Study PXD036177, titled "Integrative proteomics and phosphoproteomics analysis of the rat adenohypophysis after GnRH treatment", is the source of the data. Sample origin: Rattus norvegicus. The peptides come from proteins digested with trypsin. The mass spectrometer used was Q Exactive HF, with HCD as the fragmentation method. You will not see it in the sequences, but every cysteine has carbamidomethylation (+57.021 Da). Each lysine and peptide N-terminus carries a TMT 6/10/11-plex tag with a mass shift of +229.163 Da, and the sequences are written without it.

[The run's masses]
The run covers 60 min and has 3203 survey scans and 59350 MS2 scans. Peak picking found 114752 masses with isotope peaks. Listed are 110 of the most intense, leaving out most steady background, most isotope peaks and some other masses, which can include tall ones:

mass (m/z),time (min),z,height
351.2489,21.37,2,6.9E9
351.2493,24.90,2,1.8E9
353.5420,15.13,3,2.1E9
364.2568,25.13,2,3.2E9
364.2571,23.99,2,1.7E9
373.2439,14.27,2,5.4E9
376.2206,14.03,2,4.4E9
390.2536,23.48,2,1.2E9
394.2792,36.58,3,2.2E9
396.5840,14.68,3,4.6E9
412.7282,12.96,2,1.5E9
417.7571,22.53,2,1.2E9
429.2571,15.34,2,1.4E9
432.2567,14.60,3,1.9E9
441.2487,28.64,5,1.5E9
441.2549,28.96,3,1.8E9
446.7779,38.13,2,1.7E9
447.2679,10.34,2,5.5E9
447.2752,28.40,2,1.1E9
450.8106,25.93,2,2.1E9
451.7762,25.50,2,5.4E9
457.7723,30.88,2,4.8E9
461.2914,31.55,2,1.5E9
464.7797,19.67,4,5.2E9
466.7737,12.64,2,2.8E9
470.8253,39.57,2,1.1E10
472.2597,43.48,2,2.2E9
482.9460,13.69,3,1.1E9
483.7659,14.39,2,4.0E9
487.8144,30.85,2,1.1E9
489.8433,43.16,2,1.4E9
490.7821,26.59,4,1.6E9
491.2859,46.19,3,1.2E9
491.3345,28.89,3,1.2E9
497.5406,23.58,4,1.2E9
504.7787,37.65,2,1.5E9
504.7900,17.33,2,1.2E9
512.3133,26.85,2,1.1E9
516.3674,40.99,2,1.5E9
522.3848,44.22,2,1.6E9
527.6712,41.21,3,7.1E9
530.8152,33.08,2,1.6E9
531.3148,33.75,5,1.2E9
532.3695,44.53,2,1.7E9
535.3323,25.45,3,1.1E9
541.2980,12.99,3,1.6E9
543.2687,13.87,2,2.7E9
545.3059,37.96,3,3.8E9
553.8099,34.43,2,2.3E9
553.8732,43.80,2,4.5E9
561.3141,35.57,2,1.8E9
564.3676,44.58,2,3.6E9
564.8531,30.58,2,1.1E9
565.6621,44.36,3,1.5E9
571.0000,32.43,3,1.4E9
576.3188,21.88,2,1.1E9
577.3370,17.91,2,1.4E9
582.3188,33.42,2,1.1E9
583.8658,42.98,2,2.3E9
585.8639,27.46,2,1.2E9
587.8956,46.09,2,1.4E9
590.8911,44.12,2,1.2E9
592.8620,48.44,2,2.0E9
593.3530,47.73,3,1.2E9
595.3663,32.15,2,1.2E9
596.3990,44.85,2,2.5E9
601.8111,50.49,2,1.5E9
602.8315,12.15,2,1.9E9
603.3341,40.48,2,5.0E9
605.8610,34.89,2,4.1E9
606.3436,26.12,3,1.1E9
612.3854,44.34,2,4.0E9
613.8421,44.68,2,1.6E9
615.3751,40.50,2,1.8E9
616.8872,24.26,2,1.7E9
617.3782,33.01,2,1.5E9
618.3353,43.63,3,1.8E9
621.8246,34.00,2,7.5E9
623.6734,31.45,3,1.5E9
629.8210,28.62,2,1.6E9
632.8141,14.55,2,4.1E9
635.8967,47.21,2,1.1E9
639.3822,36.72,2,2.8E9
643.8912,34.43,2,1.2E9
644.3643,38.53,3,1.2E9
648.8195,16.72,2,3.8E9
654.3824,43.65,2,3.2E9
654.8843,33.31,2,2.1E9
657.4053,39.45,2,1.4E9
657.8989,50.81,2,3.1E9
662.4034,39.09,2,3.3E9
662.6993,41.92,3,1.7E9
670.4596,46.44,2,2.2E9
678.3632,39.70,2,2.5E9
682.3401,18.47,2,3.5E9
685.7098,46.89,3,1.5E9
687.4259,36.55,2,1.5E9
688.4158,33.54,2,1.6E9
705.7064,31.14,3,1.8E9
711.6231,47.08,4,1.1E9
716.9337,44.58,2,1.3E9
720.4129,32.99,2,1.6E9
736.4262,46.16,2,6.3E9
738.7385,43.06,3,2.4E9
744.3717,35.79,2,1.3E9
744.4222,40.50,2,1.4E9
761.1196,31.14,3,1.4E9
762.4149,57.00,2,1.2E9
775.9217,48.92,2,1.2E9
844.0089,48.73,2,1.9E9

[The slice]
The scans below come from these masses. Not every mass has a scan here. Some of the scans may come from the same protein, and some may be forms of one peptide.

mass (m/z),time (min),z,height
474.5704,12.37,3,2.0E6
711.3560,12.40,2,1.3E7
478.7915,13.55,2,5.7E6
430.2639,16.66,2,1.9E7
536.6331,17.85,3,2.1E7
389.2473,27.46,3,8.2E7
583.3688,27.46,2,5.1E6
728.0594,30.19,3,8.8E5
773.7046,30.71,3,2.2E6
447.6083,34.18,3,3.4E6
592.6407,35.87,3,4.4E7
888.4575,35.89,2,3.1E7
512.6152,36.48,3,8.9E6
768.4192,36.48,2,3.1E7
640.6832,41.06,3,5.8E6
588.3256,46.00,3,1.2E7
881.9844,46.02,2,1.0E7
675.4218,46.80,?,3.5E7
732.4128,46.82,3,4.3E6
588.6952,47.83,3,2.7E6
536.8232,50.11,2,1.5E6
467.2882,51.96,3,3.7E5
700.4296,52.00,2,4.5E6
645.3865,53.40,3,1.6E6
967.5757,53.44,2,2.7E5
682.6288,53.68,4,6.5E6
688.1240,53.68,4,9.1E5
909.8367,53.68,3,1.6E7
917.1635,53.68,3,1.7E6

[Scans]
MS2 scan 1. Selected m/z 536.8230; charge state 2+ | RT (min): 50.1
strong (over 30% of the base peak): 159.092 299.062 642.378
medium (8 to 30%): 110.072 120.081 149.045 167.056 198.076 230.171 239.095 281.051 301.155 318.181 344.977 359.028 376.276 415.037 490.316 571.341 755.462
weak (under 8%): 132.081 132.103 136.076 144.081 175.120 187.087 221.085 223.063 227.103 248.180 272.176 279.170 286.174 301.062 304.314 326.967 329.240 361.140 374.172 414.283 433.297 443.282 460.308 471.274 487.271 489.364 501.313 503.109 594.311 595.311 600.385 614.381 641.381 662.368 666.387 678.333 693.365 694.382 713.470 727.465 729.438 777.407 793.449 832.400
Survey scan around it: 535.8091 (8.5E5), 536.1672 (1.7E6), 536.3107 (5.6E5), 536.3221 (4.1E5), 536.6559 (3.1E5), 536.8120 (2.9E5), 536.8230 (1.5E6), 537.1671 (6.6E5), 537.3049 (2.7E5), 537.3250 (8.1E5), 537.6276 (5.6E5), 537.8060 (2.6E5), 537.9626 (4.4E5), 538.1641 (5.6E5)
Proposed peptide: VNQAIWL
Match probability: 98%
Protein: Small ribosomal subunit protein uS7 (Rps5, P24050)
Fragment annotation:
132.103,y1
159.092,immonium W
230.171,intact tag
318.181,y2
329.240,b1
443.282,b2
571.341,b3
614.381,a4
642.378,b4
727.465,a5
755.462,b5

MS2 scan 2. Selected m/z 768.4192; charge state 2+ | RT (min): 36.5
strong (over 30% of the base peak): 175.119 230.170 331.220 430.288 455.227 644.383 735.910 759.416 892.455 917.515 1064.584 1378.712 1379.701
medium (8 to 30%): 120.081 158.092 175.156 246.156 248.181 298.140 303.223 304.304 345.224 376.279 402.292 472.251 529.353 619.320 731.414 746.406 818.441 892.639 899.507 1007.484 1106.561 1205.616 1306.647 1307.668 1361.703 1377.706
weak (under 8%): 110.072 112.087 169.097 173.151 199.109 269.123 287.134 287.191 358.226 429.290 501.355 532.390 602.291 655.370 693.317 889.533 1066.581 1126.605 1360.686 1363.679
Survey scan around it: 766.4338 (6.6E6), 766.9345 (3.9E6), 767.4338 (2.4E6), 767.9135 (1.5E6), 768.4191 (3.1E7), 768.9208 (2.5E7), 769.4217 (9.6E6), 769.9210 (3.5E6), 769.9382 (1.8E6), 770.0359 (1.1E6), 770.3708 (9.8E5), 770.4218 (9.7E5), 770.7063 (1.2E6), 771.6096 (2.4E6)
Proposed peptide: TVVDSSVFPAER
Match probability: 99%
Protein: Olfactomedin-like protein 3 (Olfml3, B0BNI5)
Fragment annotation:
112.087,immonium R-NH3
120.081,immonium F
158.092,y1-NH3
169.097,int PA
175.119,y1
230.170,intact tag
287.134,y2-NH3
298.140,int PAE
303.223,a1
331.220,b1
402.292,a2
430.288,b2
455.227,y4-NH3
472.251,y4
501.355,a3
529.353,b3
602.291,y5-NH3
619.320,y5
644.383,b4
731.414,b5
759.416,precursor-H2O++
818.441,b6
892.455,y8
899.507,b7-H2O
917.515,b7
1007.484,y9
1064.584,b8
1106.561,y10
1205.616,y11
1361.703,b11

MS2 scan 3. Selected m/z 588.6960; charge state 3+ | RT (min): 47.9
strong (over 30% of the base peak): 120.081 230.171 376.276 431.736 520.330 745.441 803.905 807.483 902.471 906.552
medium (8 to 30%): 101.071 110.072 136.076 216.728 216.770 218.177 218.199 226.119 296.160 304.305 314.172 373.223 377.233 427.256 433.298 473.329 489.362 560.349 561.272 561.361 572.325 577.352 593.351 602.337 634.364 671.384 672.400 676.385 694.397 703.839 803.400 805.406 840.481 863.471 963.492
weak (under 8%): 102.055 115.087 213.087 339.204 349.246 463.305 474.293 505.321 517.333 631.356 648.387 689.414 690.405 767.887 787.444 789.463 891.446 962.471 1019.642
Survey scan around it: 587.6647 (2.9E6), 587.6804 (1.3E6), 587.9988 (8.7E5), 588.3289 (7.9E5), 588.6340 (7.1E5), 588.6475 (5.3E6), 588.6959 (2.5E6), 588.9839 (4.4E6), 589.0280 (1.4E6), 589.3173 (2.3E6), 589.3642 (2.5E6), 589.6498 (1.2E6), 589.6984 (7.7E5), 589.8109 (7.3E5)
Proposed peptide: SLYTLVLPQGSK
Match probability: 99%
Protein: FAST kinase domain-containing protein 4 (Tbrg4, Q5M9G9)
Fragment annotation:
101.071,immonium Q
136.076,immonium Y
230.171,intact tag
339.204,int LPQ
373.223,y5++
376.276,y1
463.305,y2
520.330,y3
593.351,b3
631.356,y4-NH3
648.387,y4
676.385,b4-H2O
694.397,b4
745.441,y5
807.483,b5
906.552,b6
1019.642,b7

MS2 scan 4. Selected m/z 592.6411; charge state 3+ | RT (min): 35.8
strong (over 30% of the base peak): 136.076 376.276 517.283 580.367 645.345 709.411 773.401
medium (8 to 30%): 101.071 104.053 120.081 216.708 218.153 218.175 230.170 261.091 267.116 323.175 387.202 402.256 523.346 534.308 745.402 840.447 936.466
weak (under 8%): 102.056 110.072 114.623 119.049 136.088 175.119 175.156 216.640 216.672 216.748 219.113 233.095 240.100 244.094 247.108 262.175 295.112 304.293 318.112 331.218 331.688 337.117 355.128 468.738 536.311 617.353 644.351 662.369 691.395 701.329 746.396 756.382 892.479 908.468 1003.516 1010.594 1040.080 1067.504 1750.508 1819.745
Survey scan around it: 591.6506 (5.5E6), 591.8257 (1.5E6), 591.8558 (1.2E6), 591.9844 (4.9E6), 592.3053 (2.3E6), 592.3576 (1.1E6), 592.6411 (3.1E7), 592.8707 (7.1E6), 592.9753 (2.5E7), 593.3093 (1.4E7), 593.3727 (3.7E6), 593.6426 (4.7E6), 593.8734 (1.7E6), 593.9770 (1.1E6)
Proposed peptide: TADQQYMEGFK
Match probability: 99%
Protein: Hsp90 co-chaperone Cdc37 (Cdc37, Q63692)
Fragment annotation:
101.071,immonium Q
102.056,immonium E
104.053,immonium M
120.081,immonium F
136.076,immonium Y
230.170,intact tag
233.095,int ME-CO
244.094,int DQ
261.091,int ME
262.175,y2++
267.116,int YM-CO
295.112,int YM
318.112,int MEG
331.218,b1
376.276,y1
402.256,b2
517.283,b3
523.346,y2
580.367,y3
645.345,b4
691.395,y4-H2O
709.411,y4
745.402,a5
756.382,b5-NH3
773.401,b5
840.447,y5
908.468,a6
936.466,b6
1003.516,y6
1067.504,b7

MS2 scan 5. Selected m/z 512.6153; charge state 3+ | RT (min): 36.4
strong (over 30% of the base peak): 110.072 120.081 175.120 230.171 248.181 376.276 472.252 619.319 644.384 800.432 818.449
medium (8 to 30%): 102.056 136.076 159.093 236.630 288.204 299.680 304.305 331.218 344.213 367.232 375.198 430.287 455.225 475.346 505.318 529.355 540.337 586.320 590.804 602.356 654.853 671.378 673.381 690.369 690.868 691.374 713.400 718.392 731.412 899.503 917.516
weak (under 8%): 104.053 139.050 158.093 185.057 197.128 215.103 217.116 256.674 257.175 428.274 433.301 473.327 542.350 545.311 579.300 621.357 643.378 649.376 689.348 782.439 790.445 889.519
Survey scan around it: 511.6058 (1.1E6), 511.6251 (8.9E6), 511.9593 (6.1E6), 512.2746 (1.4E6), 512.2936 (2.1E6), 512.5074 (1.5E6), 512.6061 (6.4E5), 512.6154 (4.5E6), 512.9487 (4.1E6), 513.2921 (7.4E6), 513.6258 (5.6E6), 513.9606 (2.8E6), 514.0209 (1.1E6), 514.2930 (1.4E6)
The same neutral mass as scan 2, in a different charge state and at about the same time. Shared peaks include scan 2's b3, b4, b5, b6, b7, y1, y4 and y5.
Proposed peptide: TVVDSSVFPAER
Match probability: 99%
Protein: Olfactomedin-like protein 3 (Olfml3, B0BNI5)
Fragment annotation:
102.056,immonium E
120.081,immonium F
158.093,y1-NH3
175.120,y1
215.103,int VD
230.171,intact tag
236.630,y4++
331.218,b1
375.198,y3
430.287,b2
455.225,y4-NH3
472.252,y4
529.355,b3
619.319,y5
644.384,b4
713.400,b5-H2O
718.392,y6
731.412,b5
800.432,b6-H2O
818.449,b6
889.519,a7
899.503,b7-H2O
917.516,b7

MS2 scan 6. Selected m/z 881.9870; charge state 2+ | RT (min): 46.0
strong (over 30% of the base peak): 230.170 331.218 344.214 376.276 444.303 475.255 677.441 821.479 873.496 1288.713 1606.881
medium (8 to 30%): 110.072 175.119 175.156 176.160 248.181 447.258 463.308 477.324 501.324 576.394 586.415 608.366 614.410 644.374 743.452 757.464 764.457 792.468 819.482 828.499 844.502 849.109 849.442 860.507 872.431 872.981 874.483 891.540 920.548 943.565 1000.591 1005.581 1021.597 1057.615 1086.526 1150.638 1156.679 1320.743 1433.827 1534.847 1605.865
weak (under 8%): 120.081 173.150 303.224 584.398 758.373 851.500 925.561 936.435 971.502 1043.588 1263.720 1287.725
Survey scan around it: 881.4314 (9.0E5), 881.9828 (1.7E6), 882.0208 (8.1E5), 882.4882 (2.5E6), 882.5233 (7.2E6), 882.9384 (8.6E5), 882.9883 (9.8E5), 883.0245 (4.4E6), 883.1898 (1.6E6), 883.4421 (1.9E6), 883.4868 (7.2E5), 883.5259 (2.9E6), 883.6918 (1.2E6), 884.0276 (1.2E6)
Proposed peptide: NMPWNVDTLSK
Match probability: 99%
Protein: Hsp90 co-chaperone Cdc37 (Cdc37, Q63692)
Fragment annotation:
230.170,intact tag
344.214,b1
376.276,y1
447.258,a2
463.308,y2
475.255,b2
576.394,y3
677.441,y4
792.468,y5
872.431,b5
872.981,precursor-H2O++
891.540,y6
971.502,b6
1005.581,y7
1086.526,b7
1288.713,y9

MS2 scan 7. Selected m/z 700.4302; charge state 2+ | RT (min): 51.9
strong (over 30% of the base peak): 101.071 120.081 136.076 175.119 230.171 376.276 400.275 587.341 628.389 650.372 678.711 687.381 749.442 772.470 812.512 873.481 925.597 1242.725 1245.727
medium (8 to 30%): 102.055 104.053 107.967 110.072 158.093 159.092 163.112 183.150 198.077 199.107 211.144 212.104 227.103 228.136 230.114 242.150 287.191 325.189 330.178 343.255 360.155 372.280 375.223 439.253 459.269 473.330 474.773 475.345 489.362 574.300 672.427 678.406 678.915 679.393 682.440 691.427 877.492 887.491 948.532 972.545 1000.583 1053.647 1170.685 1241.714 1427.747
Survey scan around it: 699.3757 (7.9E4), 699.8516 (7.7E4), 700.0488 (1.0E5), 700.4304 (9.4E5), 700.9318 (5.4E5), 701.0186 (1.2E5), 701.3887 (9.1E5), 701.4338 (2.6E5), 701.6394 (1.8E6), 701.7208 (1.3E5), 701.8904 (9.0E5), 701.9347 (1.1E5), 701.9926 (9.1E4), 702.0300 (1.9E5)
Proposed peptide: GILDALLQTAR
Match probability: 99%
Protein: Similar to solute carrier family 25, member 35, isoform CRA_a (Slc25a35, F7F327)
Fragment annotation:
101.071,immonium Q
158.093,y1-NH3
175.119,y1
230.171,intact tag
287.191,b1
330.178,y3-NH3
372.280,a2
400.275,b2
628.389,b4
691.427,precursor-H2O++
772.470,y7
812.512,b6
887.491,y8
925.597,b7
1000.583,y9
1053.647,b8

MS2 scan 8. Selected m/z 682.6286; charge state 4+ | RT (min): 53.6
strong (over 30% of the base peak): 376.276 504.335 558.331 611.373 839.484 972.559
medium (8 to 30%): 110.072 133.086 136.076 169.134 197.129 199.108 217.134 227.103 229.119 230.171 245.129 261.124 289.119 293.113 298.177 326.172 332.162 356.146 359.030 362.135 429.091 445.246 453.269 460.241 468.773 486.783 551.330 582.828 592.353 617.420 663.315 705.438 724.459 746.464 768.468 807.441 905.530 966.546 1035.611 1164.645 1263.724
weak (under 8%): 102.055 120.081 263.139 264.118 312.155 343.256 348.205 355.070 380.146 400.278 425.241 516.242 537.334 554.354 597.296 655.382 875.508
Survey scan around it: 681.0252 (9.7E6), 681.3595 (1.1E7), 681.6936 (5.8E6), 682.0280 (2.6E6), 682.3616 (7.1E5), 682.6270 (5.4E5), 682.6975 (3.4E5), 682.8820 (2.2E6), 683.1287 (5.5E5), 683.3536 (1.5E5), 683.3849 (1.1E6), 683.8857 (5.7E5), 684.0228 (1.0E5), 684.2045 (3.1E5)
Proposed peptide: LGPGGLDPVEVYESLPEELQK
Match probability: 99%
Protein: Hsp90 co-chaperone Cdc37 (Cdc37, Q63692)
Fragment annotation:
102.055,immonium E
136.076,immonium Y
169.134,int PV-CO
197.129,int PV
199.108,int PE-CO
227.103,int PE
229.119,int LD
230.171,intact tag
263.139,int VY
293.113,int YE
298.177,int SLP
312.155,int DPV
326.172,int LDP
343.256,b1
356.146,int PEE
362.135,int YES-H2O
376.276,y1
380.146,int YES
400.278,b2
425.241,int LDPV
486.783,y6++
504.335,y2
554.354,b4
611.373,b5
617.420,y3
724.459,b6
746.464,y4
839.484,b7
875.508,y5
972.559,y6
1035.611,b9
1164.645,b10
1263.724,b11

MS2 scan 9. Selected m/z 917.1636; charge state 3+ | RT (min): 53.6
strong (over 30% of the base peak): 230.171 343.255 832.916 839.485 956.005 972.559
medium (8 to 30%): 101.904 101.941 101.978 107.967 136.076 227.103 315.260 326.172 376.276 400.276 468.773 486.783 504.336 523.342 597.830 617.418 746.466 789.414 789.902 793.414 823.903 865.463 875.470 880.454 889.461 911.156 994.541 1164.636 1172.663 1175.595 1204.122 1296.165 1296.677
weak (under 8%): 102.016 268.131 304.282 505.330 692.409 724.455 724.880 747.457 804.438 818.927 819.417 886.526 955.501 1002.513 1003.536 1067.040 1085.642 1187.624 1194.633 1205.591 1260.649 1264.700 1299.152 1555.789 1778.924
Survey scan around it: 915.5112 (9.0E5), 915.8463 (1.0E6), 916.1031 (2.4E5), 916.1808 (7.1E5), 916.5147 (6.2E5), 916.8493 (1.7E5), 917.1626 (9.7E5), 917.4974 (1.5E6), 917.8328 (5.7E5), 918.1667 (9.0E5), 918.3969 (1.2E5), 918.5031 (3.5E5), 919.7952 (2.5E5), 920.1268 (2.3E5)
Relative to scan 8, this peptide measures about 21.98 Da heavier. The peaks in common include that scan's b7, b10, y1, y2, y3, y4, y6 and y6++.
Proposed peptide: LGPGGLDPVEVYESLPEELQK, carrying a sodium ion in place of a proton (+21.982 Da) at an undetermined site
Match probability: 90%
Protein: Hsp90 co-chaperone Cdc37 (Cdc37, Q63692)
Fragment annotation:
136.076,immonium Y
227.103,int PE
230.171,intact tag
315.260,a1
326.172,int LDP
343.255,b1
376.276,y1
400.276,b2
486.783,y6++
504.336,y2
617.418,y3
724.455,b6
746.466,y4
793.414,y11++
839.485,b7
911.156,precursor-H2O+++
956.005,y14++
972.559,y6
1085.642,y7
1164.636,b10
1172.663,y8
1175.595,y19++
1204.122,y20++

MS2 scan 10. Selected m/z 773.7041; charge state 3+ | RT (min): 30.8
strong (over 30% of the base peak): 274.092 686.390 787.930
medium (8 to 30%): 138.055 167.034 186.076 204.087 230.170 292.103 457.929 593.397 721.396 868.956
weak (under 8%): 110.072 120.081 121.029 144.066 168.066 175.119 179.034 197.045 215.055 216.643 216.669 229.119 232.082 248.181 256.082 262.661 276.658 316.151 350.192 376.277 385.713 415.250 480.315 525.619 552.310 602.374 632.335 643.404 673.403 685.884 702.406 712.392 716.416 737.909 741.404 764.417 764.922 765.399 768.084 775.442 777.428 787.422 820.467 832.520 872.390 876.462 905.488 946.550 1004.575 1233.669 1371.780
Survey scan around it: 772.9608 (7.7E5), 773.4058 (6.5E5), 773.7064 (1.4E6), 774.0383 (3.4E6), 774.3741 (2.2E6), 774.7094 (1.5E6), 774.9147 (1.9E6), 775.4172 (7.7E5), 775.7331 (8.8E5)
Proposed peptide: GAGHFAAS(O-HexNAc1Hex1NeuAc2)VGIR
Match probability: 90%
Protein: Alpha-1,6-mannosyl-glycoprotein 2-beta-N-acetylglucosaminyltransferase (Mgat2, Q09326)
Fragment annotation:
110.072,immonium H
120.081,immonium F
138.055,ox HexNAc fragment
144.066,ox HexNAc fragment
168.066,ox HexNAc-2H2O
175.119,y1
186.076,ox HexNAc-H2O
204.087,ox HexNAc
230.170,intact tag
274.092,ox NeuAc-H2O
276.658,b4++
292.103,ox NeuAc
350.192,b5++
385.713,b6++
415.250,b3
457.929,Y0+++
525.619,Y1+++
552.310,b4
673.403,y7
686.390,Y0++
787.930,Y1++
820.467,y8
1371.780,Y0

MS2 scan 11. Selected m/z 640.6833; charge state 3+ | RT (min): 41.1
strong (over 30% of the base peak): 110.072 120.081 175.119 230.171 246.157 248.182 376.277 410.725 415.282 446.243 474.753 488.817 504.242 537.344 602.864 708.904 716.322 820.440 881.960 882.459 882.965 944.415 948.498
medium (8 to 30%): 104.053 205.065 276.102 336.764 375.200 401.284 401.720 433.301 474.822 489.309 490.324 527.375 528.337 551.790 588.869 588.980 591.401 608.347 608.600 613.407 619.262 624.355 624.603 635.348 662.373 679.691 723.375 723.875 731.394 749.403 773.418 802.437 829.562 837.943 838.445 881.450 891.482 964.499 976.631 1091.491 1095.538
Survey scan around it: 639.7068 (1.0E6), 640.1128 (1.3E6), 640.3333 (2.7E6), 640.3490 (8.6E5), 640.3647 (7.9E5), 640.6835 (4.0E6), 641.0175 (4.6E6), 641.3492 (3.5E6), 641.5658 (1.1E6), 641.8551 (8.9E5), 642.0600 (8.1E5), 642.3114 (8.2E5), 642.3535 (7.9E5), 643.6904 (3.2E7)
Proposed peptide: KIEFPMPN(deam)EEAR
Match probability: 99%
Protein: 26S proteasome regulatory subunit 6A (Psmc3, Q63569)
Fragment annotation:
104.053,immonium M
120.081,immonium F
175.119,y1
230.171,intact tag
246.157,y2
375.200,y3
415.282,b3++
488.817,b4++
504.242,y4
528.337,b5-H2O++
537.344,b5++
602.864,b6++
708.904,b8++
716.322,y6
773.418,b9++
829.562,b3
837.943,b10++
838.445,b10++ isotope
944.415,y8
976.631,b4
1091.491,y9

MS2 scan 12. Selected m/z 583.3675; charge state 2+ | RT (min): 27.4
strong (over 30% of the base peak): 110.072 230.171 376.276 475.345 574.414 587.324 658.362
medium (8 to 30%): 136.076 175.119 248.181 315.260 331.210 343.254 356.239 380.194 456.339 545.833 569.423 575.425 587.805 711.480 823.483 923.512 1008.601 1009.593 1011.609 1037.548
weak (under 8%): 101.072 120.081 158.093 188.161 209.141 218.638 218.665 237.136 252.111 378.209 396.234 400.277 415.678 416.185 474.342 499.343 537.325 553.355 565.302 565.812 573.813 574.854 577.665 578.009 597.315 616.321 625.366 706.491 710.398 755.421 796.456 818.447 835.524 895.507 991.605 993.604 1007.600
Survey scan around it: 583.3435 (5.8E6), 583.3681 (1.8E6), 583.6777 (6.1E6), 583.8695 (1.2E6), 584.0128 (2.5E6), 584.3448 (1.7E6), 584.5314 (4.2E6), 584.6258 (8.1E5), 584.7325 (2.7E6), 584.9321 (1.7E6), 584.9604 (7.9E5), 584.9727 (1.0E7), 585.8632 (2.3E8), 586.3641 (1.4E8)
Proposed peptide: LLIHEGVR
Match probability: 98%
Protein: Phospholysine phosphohistidine inorganic pyrophosphate phosphatase (Lhpp, Q5I0D5)
Fragment annotation:
110.072,immonium H
158.093,y1-NH3
175.119,y1
230.171,intact tag
315.260,a1
331.210,y3
343.254,b1
380.194,int IHE
456.339,b2
569.423,b3
574.854,precursor-NH3++
597.315,y5
706.491,b4
710.398,y6
823.483,y7
835.524,b5
991.605,b7

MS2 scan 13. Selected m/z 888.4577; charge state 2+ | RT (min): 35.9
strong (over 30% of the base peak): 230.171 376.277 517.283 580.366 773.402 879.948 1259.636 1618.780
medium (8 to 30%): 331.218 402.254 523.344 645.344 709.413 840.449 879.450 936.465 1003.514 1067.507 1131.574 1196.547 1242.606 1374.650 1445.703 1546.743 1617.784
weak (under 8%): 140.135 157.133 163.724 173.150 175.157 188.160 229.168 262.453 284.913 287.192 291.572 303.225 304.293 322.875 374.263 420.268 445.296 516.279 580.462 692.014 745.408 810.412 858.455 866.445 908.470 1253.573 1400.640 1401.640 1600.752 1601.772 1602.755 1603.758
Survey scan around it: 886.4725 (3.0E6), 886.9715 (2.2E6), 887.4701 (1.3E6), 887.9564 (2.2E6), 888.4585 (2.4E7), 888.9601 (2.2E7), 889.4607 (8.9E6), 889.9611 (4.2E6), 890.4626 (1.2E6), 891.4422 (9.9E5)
The same neutral mass as scan 4, in a different charge state and at about the same time. Recurring here: that scan's b6, b7, y1, y2, y3, y4, y5 and y6.
Proposed peptide: TADQQYMEGFK
Match probability: 99%
Protein: Hsp90 co-chaperone Cdc37 (Cdc37, Q63692)
Fragment annotation:
230.171,intact tag
303.225,a1
331.218,b1
374.263,a2
376.277,y1
402.254,b2
517.283,b3
523.344,y2
580.366,y3
645.344,b4
709.413,y4
745.408,a5
773.402,b5
840.449,y5
879.450,precursor-H2O++
879.948,precursor-NH3++
908.470,a6
936.465,b6
1003.514,y6
1067.507,b7
1131.574,y7
1196.547,b8
1242.606,y8-NH3
1253.573,b9
1259.636,y8
1374.650,y9
1400.640,b10
1401.640,b10 isotope
1445.703,y10

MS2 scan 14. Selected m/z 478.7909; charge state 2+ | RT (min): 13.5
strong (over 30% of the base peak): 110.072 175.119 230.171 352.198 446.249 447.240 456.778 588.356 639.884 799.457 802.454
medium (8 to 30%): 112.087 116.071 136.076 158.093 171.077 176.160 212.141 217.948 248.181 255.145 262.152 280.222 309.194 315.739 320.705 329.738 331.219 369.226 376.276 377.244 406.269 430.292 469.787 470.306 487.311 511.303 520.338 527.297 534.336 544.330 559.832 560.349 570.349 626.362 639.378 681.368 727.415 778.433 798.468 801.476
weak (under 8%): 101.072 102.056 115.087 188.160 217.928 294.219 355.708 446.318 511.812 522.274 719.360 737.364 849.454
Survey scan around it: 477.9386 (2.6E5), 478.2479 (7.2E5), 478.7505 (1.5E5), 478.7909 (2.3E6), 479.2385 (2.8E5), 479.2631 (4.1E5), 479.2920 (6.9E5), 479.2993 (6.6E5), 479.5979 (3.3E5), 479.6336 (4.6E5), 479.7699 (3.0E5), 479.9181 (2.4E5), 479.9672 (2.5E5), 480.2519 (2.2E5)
Proposed peptide: TVGTPPR
Match probability: 95%
Protein: Dihydrolipoamide acetyltransferase component of pyruvate dehydrogenase complex (LOC311254, A6HNQ4)
Fragment annotation:
112.087,immonium R-NH3
158.093,y1-NH3
175.119,y1
230.171,intact tag
255.145,y2-NH3
331.219,b1
352.198,y3-NH3
369.226,y3
430.292,b2
469.787,precursor-H2O++
487.311,b3
527.297,y5
570.349,b4-H2O
588.356,b4
626.362,y6

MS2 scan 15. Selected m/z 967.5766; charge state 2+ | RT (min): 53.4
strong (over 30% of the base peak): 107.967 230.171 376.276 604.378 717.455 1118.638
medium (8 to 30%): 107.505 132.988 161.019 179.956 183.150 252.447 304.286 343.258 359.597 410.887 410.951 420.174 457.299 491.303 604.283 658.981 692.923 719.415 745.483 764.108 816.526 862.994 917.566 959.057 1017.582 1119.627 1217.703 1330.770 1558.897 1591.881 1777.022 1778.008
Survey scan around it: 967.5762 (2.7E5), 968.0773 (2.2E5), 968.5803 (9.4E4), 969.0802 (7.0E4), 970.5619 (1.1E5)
Proposed peptide: LNFIVTGLQDIDK
Match probability: 99%
Protein: Mediator of RNA polymerase II transcription subunit 10 (Med10, D4A7K6)
Fragment annotation:
230.171,intact tag
343.258,b1
376.276,y1
457.299,b2
491.303,y2
604.378,y3
717.455,b4
719.415,y4
816.526,b5
917.566,b6
959.057,precursor-NH3++
1017.582,y7
1118.638,y8
1217.703,y9
1330.770,b10
1558.897,b12
1591.881,y12

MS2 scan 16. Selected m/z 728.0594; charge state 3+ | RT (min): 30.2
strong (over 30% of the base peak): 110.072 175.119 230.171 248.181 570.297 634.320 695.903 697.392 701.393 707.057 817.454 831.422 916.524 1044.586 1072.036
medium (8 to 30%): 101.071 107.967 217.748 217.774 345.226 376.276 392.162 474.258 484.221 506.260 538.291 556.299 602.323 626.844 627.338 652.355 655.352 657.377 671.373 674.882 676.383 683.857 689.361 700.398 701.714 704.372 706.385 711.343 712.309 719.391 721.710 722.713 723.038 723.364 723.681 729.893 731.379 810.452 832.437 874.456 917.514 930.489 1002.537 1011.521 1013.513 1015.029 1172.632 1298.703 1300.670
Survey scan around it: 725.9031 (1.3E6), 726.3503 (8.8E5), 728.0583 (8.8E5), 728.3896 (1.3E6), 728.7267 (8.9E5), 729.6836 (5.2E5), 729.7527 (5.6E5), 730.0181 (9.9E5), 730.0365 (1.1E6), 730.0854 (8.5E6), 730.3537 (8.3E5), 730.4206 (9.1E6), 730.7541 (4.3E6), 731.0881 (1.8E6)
Proposed peptide: DSGIELTGHLVPHHDGLR
Match probability: 90%
Protein: Cadherin EGF LAG seven-pass G-type receptor 2 (Celsr2, A6HV01)
Fragment annotation:
110.072,immonium H
175.119,y1
230.171,intact tag
345.226,y3
570.297,b9++
602.323,b4
626.844,b10++
676.383,b11++
731.379,b5
831.422,y7
930.489,y8
1002.537,b8

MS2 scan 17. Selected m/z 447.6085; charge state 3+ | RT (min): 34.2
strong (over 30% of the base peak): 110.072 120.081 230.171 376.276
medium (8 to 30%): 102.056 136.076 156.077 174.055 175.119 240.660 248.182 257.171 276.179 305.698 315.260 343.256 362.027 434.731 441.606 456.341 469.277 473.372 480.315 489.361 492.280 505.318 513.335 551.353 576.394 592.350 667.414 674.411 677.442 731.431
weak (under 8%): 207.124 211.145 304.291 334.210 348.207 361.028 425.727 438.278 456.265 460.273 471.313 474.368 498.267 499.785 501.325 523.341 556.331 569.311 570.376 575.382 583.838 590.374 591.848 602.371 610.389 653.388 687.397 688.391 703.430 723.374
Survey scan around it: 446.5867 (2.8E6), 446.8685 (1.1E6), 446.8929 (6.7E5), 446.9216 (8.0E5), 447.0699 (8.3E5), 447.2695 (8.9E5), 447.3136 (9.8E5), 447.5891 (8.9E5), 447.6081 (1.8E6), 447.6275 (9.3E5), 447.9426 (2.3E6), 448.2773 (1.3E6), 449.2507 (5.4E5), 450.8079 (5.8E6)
Proposed peptide: ILQM(ox)SFK
Match probability: 90%
Protein: Lysophosphatidylcholine acyltransferase 2B (Lpcat2b, Q4V8A1)
Fragment annotation:
120.081,immonium F
230.171,intact tag
305.698,y3++
315.260,a1
343.256,b1
376.276,y1
434.731,y5-NH3++
441.606,precursor-H2O+++
456.341,b2
499.785,y6++
523.341,y2
731.431,b4

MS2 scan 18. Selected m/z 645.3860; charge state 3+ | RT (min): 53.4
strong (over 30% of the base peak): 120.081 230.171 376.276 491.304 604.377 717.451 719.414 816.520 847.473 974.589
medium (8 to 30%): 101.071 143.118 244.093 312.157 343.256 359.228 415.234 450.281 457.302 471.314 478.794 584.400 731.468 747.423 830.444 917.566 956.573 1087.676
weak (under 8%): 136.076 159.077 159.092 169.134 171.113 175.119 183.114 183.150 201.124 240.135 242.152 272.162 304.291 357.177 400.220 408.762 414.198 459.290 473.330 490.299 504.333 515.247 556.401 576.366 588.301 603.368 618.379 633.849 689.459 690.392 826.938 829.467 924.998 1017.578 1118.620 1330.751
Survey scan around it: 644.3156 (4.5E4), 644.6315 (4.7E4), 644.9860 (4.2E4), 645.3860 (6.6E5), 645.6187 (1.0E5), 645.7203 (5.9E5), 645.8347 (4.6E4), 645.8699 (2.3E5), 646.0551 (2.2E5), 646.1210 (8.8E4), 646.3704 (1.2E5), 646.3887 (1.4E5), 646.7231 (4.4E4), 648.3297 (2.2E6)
The same neutral mass as scan 15, at another charge and at about the same time. Shared peaks include that scan's b5, b6, b10, y1, y2, y4, y7 and y8.
Proposed peptide: LNFIVTGLQDIDK
Match probability: 99%
Protein: Mediator of RNA polymerase II transcription subunit 10 (Med10, D4A7K6)
Fragment annotation:
101.071,immonium Q
120.081,immonium F
143.118,int GL-CO
159.077,int TG
171.113,int GL
183.114,int VT-H2O
201.124,int VT
230.171,intact tag
242.152,int LQ
244.093,int QD
272.162,int TGL
343.256,b1
357.177,int LQD
376.276,y1
400.220,int TGLQ
414.198,int GLQD
415.234,y5-H2O++
457.302,b2
491.304,y2
576.366,a3
689.459,a4
717.451,b4
719.414,y4
816.520,b5
829.467,y5-H2O
830.444,y5-NH3
847.473,y5
917.566,b6
956.573,b7-H2O
974.589,b7
1017.578,y7
1087.676,b8
1118.620,y8
1330.751,b10

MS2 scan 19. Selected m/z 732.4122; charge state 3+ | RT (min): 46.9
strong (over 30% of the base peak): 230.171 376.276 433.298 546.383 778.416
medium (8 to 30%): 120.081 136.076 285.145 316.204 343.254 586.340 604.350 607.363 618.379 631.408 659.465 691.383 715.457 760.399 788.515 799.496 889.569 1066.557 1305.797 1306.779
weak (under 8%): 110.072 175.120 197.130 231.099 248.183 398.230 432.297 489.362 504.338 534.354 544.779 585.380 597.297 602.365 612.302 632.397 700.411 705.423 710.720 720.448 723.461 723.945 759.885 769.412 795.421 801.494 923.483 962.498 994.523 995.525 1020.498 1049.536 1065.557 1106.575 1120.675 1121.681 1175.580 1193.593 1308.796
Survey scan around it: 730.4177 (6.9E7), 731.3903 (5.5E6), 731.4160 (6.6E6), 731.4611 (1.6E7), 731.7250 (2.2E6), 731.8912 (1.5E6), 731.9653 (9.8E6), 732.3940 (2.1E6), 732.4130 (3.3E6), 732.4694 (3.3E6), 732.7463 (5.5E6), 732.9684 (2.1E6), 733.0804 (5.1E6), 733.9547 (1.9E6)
Proposed peptide: TSSVSSPSSGSLTELLGK
Match probability: 99%
Protein: FAST kinase domain-containing protein 4 (Tbrg4, Q5M9G9)
Fragment annotation:
230.171,intact tag
231.099,int TE
376.276,y1
433.298,y2
546.383,y3
586.340,b4-H2O
604.350,b4
659.465,y4
691.383,b5
700.411,y12-H2O++
760.399,b6-H2O
778.416,b6
788.515,y5
889.569,y6
962.498,b8
1049.536,b9
1175.580,b11-H2O
1193.593,b11

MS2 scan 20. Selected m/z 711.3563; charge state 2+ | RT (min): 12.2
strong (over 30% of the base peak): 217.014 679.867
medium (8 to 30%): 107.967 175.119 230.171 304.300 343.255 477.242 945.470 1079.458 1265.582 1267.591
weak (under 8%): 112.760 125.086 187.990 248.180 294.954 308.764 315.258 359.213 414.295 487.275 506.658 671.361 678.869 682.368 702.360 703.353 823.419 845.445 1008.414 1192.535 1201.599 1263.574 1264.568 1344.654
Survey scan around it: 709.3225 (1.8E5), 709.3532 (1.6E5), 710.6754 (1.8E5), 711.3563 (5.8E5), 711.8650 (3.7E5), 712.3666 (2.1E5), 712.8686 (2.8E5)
Proposed peptide: LAQCQDQSSR
Match probability: 90%
Protein: Olfactomedin-like protein 3 (Olfml3, B0BNI5)
Fragment annotation:
175.119,y1
230.171,intact tag
315.258,a1
343.255,b1
414.295,b2
477.242,y4
945.470,b6
1008.414,y8
1079.458,y9

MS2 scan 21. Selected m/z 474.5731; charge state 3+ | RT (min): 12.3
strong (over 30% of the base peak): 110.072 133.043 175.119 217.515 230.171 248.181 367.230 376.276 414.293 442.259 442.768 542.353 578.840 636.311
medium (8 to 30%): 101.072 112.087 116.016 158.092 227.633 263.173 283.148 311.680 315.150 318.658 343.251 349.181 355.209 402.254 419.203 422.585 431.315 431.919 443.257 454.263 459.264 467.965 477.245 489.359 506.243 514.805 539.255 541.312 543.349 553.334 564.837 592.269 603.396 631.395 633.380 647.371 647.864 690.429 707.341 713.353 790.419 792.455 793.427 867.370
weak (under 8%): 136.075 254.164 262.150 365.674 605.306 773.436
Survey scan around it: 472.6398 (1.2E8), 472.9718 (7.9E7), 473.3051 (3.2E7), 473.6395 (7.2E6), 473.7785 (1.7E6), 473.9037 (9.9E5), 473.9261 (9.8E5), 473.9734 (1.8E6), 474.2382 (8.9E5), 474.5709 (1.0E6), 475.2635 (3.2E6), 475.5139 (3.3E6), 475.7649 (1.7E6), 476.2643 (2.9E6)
The same neutral mass as scan 20, at another charge and at about the same time. The peaks in common include that scan's b1, b2, y1 and y4.
Proposed peptide: LAQCQDQSSR
Match probability: 90%
Protein: Olfactomedin-like protein 3 (Olfml3, B0BNI5)
Fragment annotation:
101.072,immonium Q
112.087,immonium R-NH3
133.043,immonium C(cam)
158.092,y1-NH3
175.119,y1
230.171,intact tag
262.150,y2
343.251,b1
349.181,y3
414.293,b2
477.245,y4
542.353,b3
592.269,y5

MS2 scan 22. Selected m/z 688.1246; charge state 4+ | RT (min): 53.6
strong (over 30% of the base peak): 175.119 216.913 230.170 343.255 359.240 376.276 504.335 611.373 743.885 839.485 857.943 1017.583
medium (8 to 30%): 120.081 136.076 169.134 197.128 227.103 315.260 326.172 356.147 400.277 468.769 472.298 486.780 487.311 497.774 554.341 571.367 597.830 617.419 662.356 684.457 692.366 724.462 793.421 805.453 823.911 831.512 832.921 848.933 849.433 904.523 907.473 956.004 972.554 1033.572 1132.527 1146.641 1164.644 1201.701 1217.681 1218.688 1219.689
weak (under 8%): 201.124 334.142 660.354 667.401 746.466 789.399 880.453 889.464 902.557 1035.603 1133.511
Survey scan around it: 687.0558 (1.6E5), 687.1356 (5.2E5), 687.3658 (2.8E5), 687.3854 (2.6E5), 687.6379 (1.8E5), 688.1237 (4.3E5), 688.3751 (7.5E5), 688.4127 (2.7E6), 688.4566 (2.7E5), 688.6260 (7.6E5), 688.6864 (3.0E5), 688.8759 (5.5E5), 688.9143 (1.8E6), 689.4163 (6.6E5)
The same neutral mass as scan 9, at another charge and at about the same time. The peaks in common include that scan's y1, y2, y3, y4, y6, y6++, y11++ and y14++.
Proposed peptide: LGPGGLDPVEVYESLPEELQK and a sodium ion in place of a proton (+21.982 Da), position not fixed by the fragments
Match probability: 90%
Protein: Hsp90 co-chaperone Cdc37 (Cdc37, Q63692)
Fragment annotation:
136.076,immonium Y
169.134,int PV-CO
197.128,int PV
201.124,int SL
227.103,int PE
230.170,intact tag
315.260,a1
326.172,int LDP
343.255,b1
356.147,int PEE
376.276,y1
400.277,b2
486.780,y6++
487.311,y2-NH3
504.335,y2
611.373,b5
617.419,y3
662.356,y9++
724.462,b6
743.885,y10++
746.466,y4
793.421,y11++
839.485,b7
848.933,y12-H2O++
849.433,y12-NH3++
857.943,y12++
907.473,y13++
956.004,y14++
972.554,y6
1017.583,b9-H2O
1035.603,b9
1146.641,b10-H2O
1164.644,b10

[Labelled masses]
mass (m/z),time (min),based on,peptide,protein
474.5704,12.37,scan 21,LAQCQDQSSR,Olfml3
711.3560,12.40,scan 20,LAQCQDQSSR,Olfml3
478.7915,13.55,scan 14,TVGTPPR,Dihydrolipoamide acetyltransferase component of pyruvate dehydrogenase complex (A6HNQ4)
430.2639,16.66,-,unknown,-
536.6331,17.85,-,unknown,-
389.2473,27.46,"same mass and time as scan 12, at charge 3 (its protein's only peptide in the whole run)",LLIHEGVR,Lhpp (rests on one peptide)
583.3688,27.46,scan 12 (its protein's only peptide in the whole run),LLIHEGVR,Lhpp (rests on one peptide)
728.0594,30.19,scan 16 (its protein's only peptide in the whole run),DSGIELTGHLVPHHDGLR,Celsr2 (rests on one peptide)
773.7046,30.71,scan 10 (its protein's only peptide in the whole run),GAGHFAAS(O-HexNAc1Hex1NeuAc2)VGIR,Mgat2 (rests on one peptide)
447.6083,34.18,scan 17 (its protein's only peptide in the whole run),ILQM(ox)SFK,Lpcat2b (rests on one peptide)
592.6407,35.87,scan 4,TADQQYMEGFK,Cdc37
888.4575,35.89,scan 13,TADQQYMEGFK,Cdc37
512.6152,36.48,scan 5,TVVDSSVFPAER,Olfml3
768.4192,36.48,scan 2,TVVDSSVFPAER,Olfml3
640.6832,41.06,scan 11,KIEFPMPN(deam)EEAR,Psmc3
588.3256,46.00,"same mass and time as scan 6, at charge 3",NMPWNVDTLSK,Cdc37
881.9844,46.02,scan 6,NMPWNVDTLSK,Cdc37
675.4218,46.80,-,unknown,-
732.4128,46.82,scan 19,TSSVSSPSSGSLTELLGK,Tbrg4
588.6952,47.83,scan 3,SLYTLVLPQGSK,Tbrg4
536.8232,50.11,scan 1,VNQAIWL,Rps5
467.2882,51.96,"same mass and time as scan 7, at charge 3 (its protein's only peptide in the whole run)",GILDALLQTAR,Slc25a35 (rests on one peptide)
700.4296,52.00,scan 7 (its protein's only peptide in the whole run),GILDALLQTAR,Slc25a35 (rests on one peptide)
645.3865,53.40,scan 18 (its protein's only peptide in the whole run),LNFIVTGLQDIDK,Med10 (rests on one peptide)
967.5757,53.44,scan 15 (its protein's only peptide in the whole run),LNFIVTGLQDIDK,Med10 (rests on one peptide)
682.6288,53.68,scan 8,LGPGGLDPVEVYESLPEELQK,Cdc37
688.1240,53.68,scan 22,"LGPGGLDPVEVYESLPEELQK plus a sodium ion in place of a proton (+21.982 Da), site not determined",Cdc37
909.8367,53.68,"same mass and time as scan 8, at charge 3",LGPGGLDPVEVYESLPEELQK,Cdc37
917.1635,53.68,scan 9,LGPGGLDPVEVYESLPEELQK with a sodium ion in place of a proton (+21.982 Da); the site is not settled,Cdc37

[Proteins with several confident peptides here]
- Scans 2, 5, 20 and 21: 2 peptides of Olfactomedin-like protein 3 (Olfml3, B0BNI5). These scans cover residues 41-50 and 250-261 of its 406 residues.
- Scans 3 and 19: 2 peptides of FAST kinase domain-containing protein 4 (Tbrg4, Q5M9G9). These scans cover residues 40-57 and 150-161 of its 629 residues.
- Scans 4, 6, 8, 9, 13 and 22: 3 peptides of Hsp90 co-chaperone Cdc37 (Cdc37, Q63692). These scans cover residues 112-122, 244-254 and 288-308 of its 379 residues.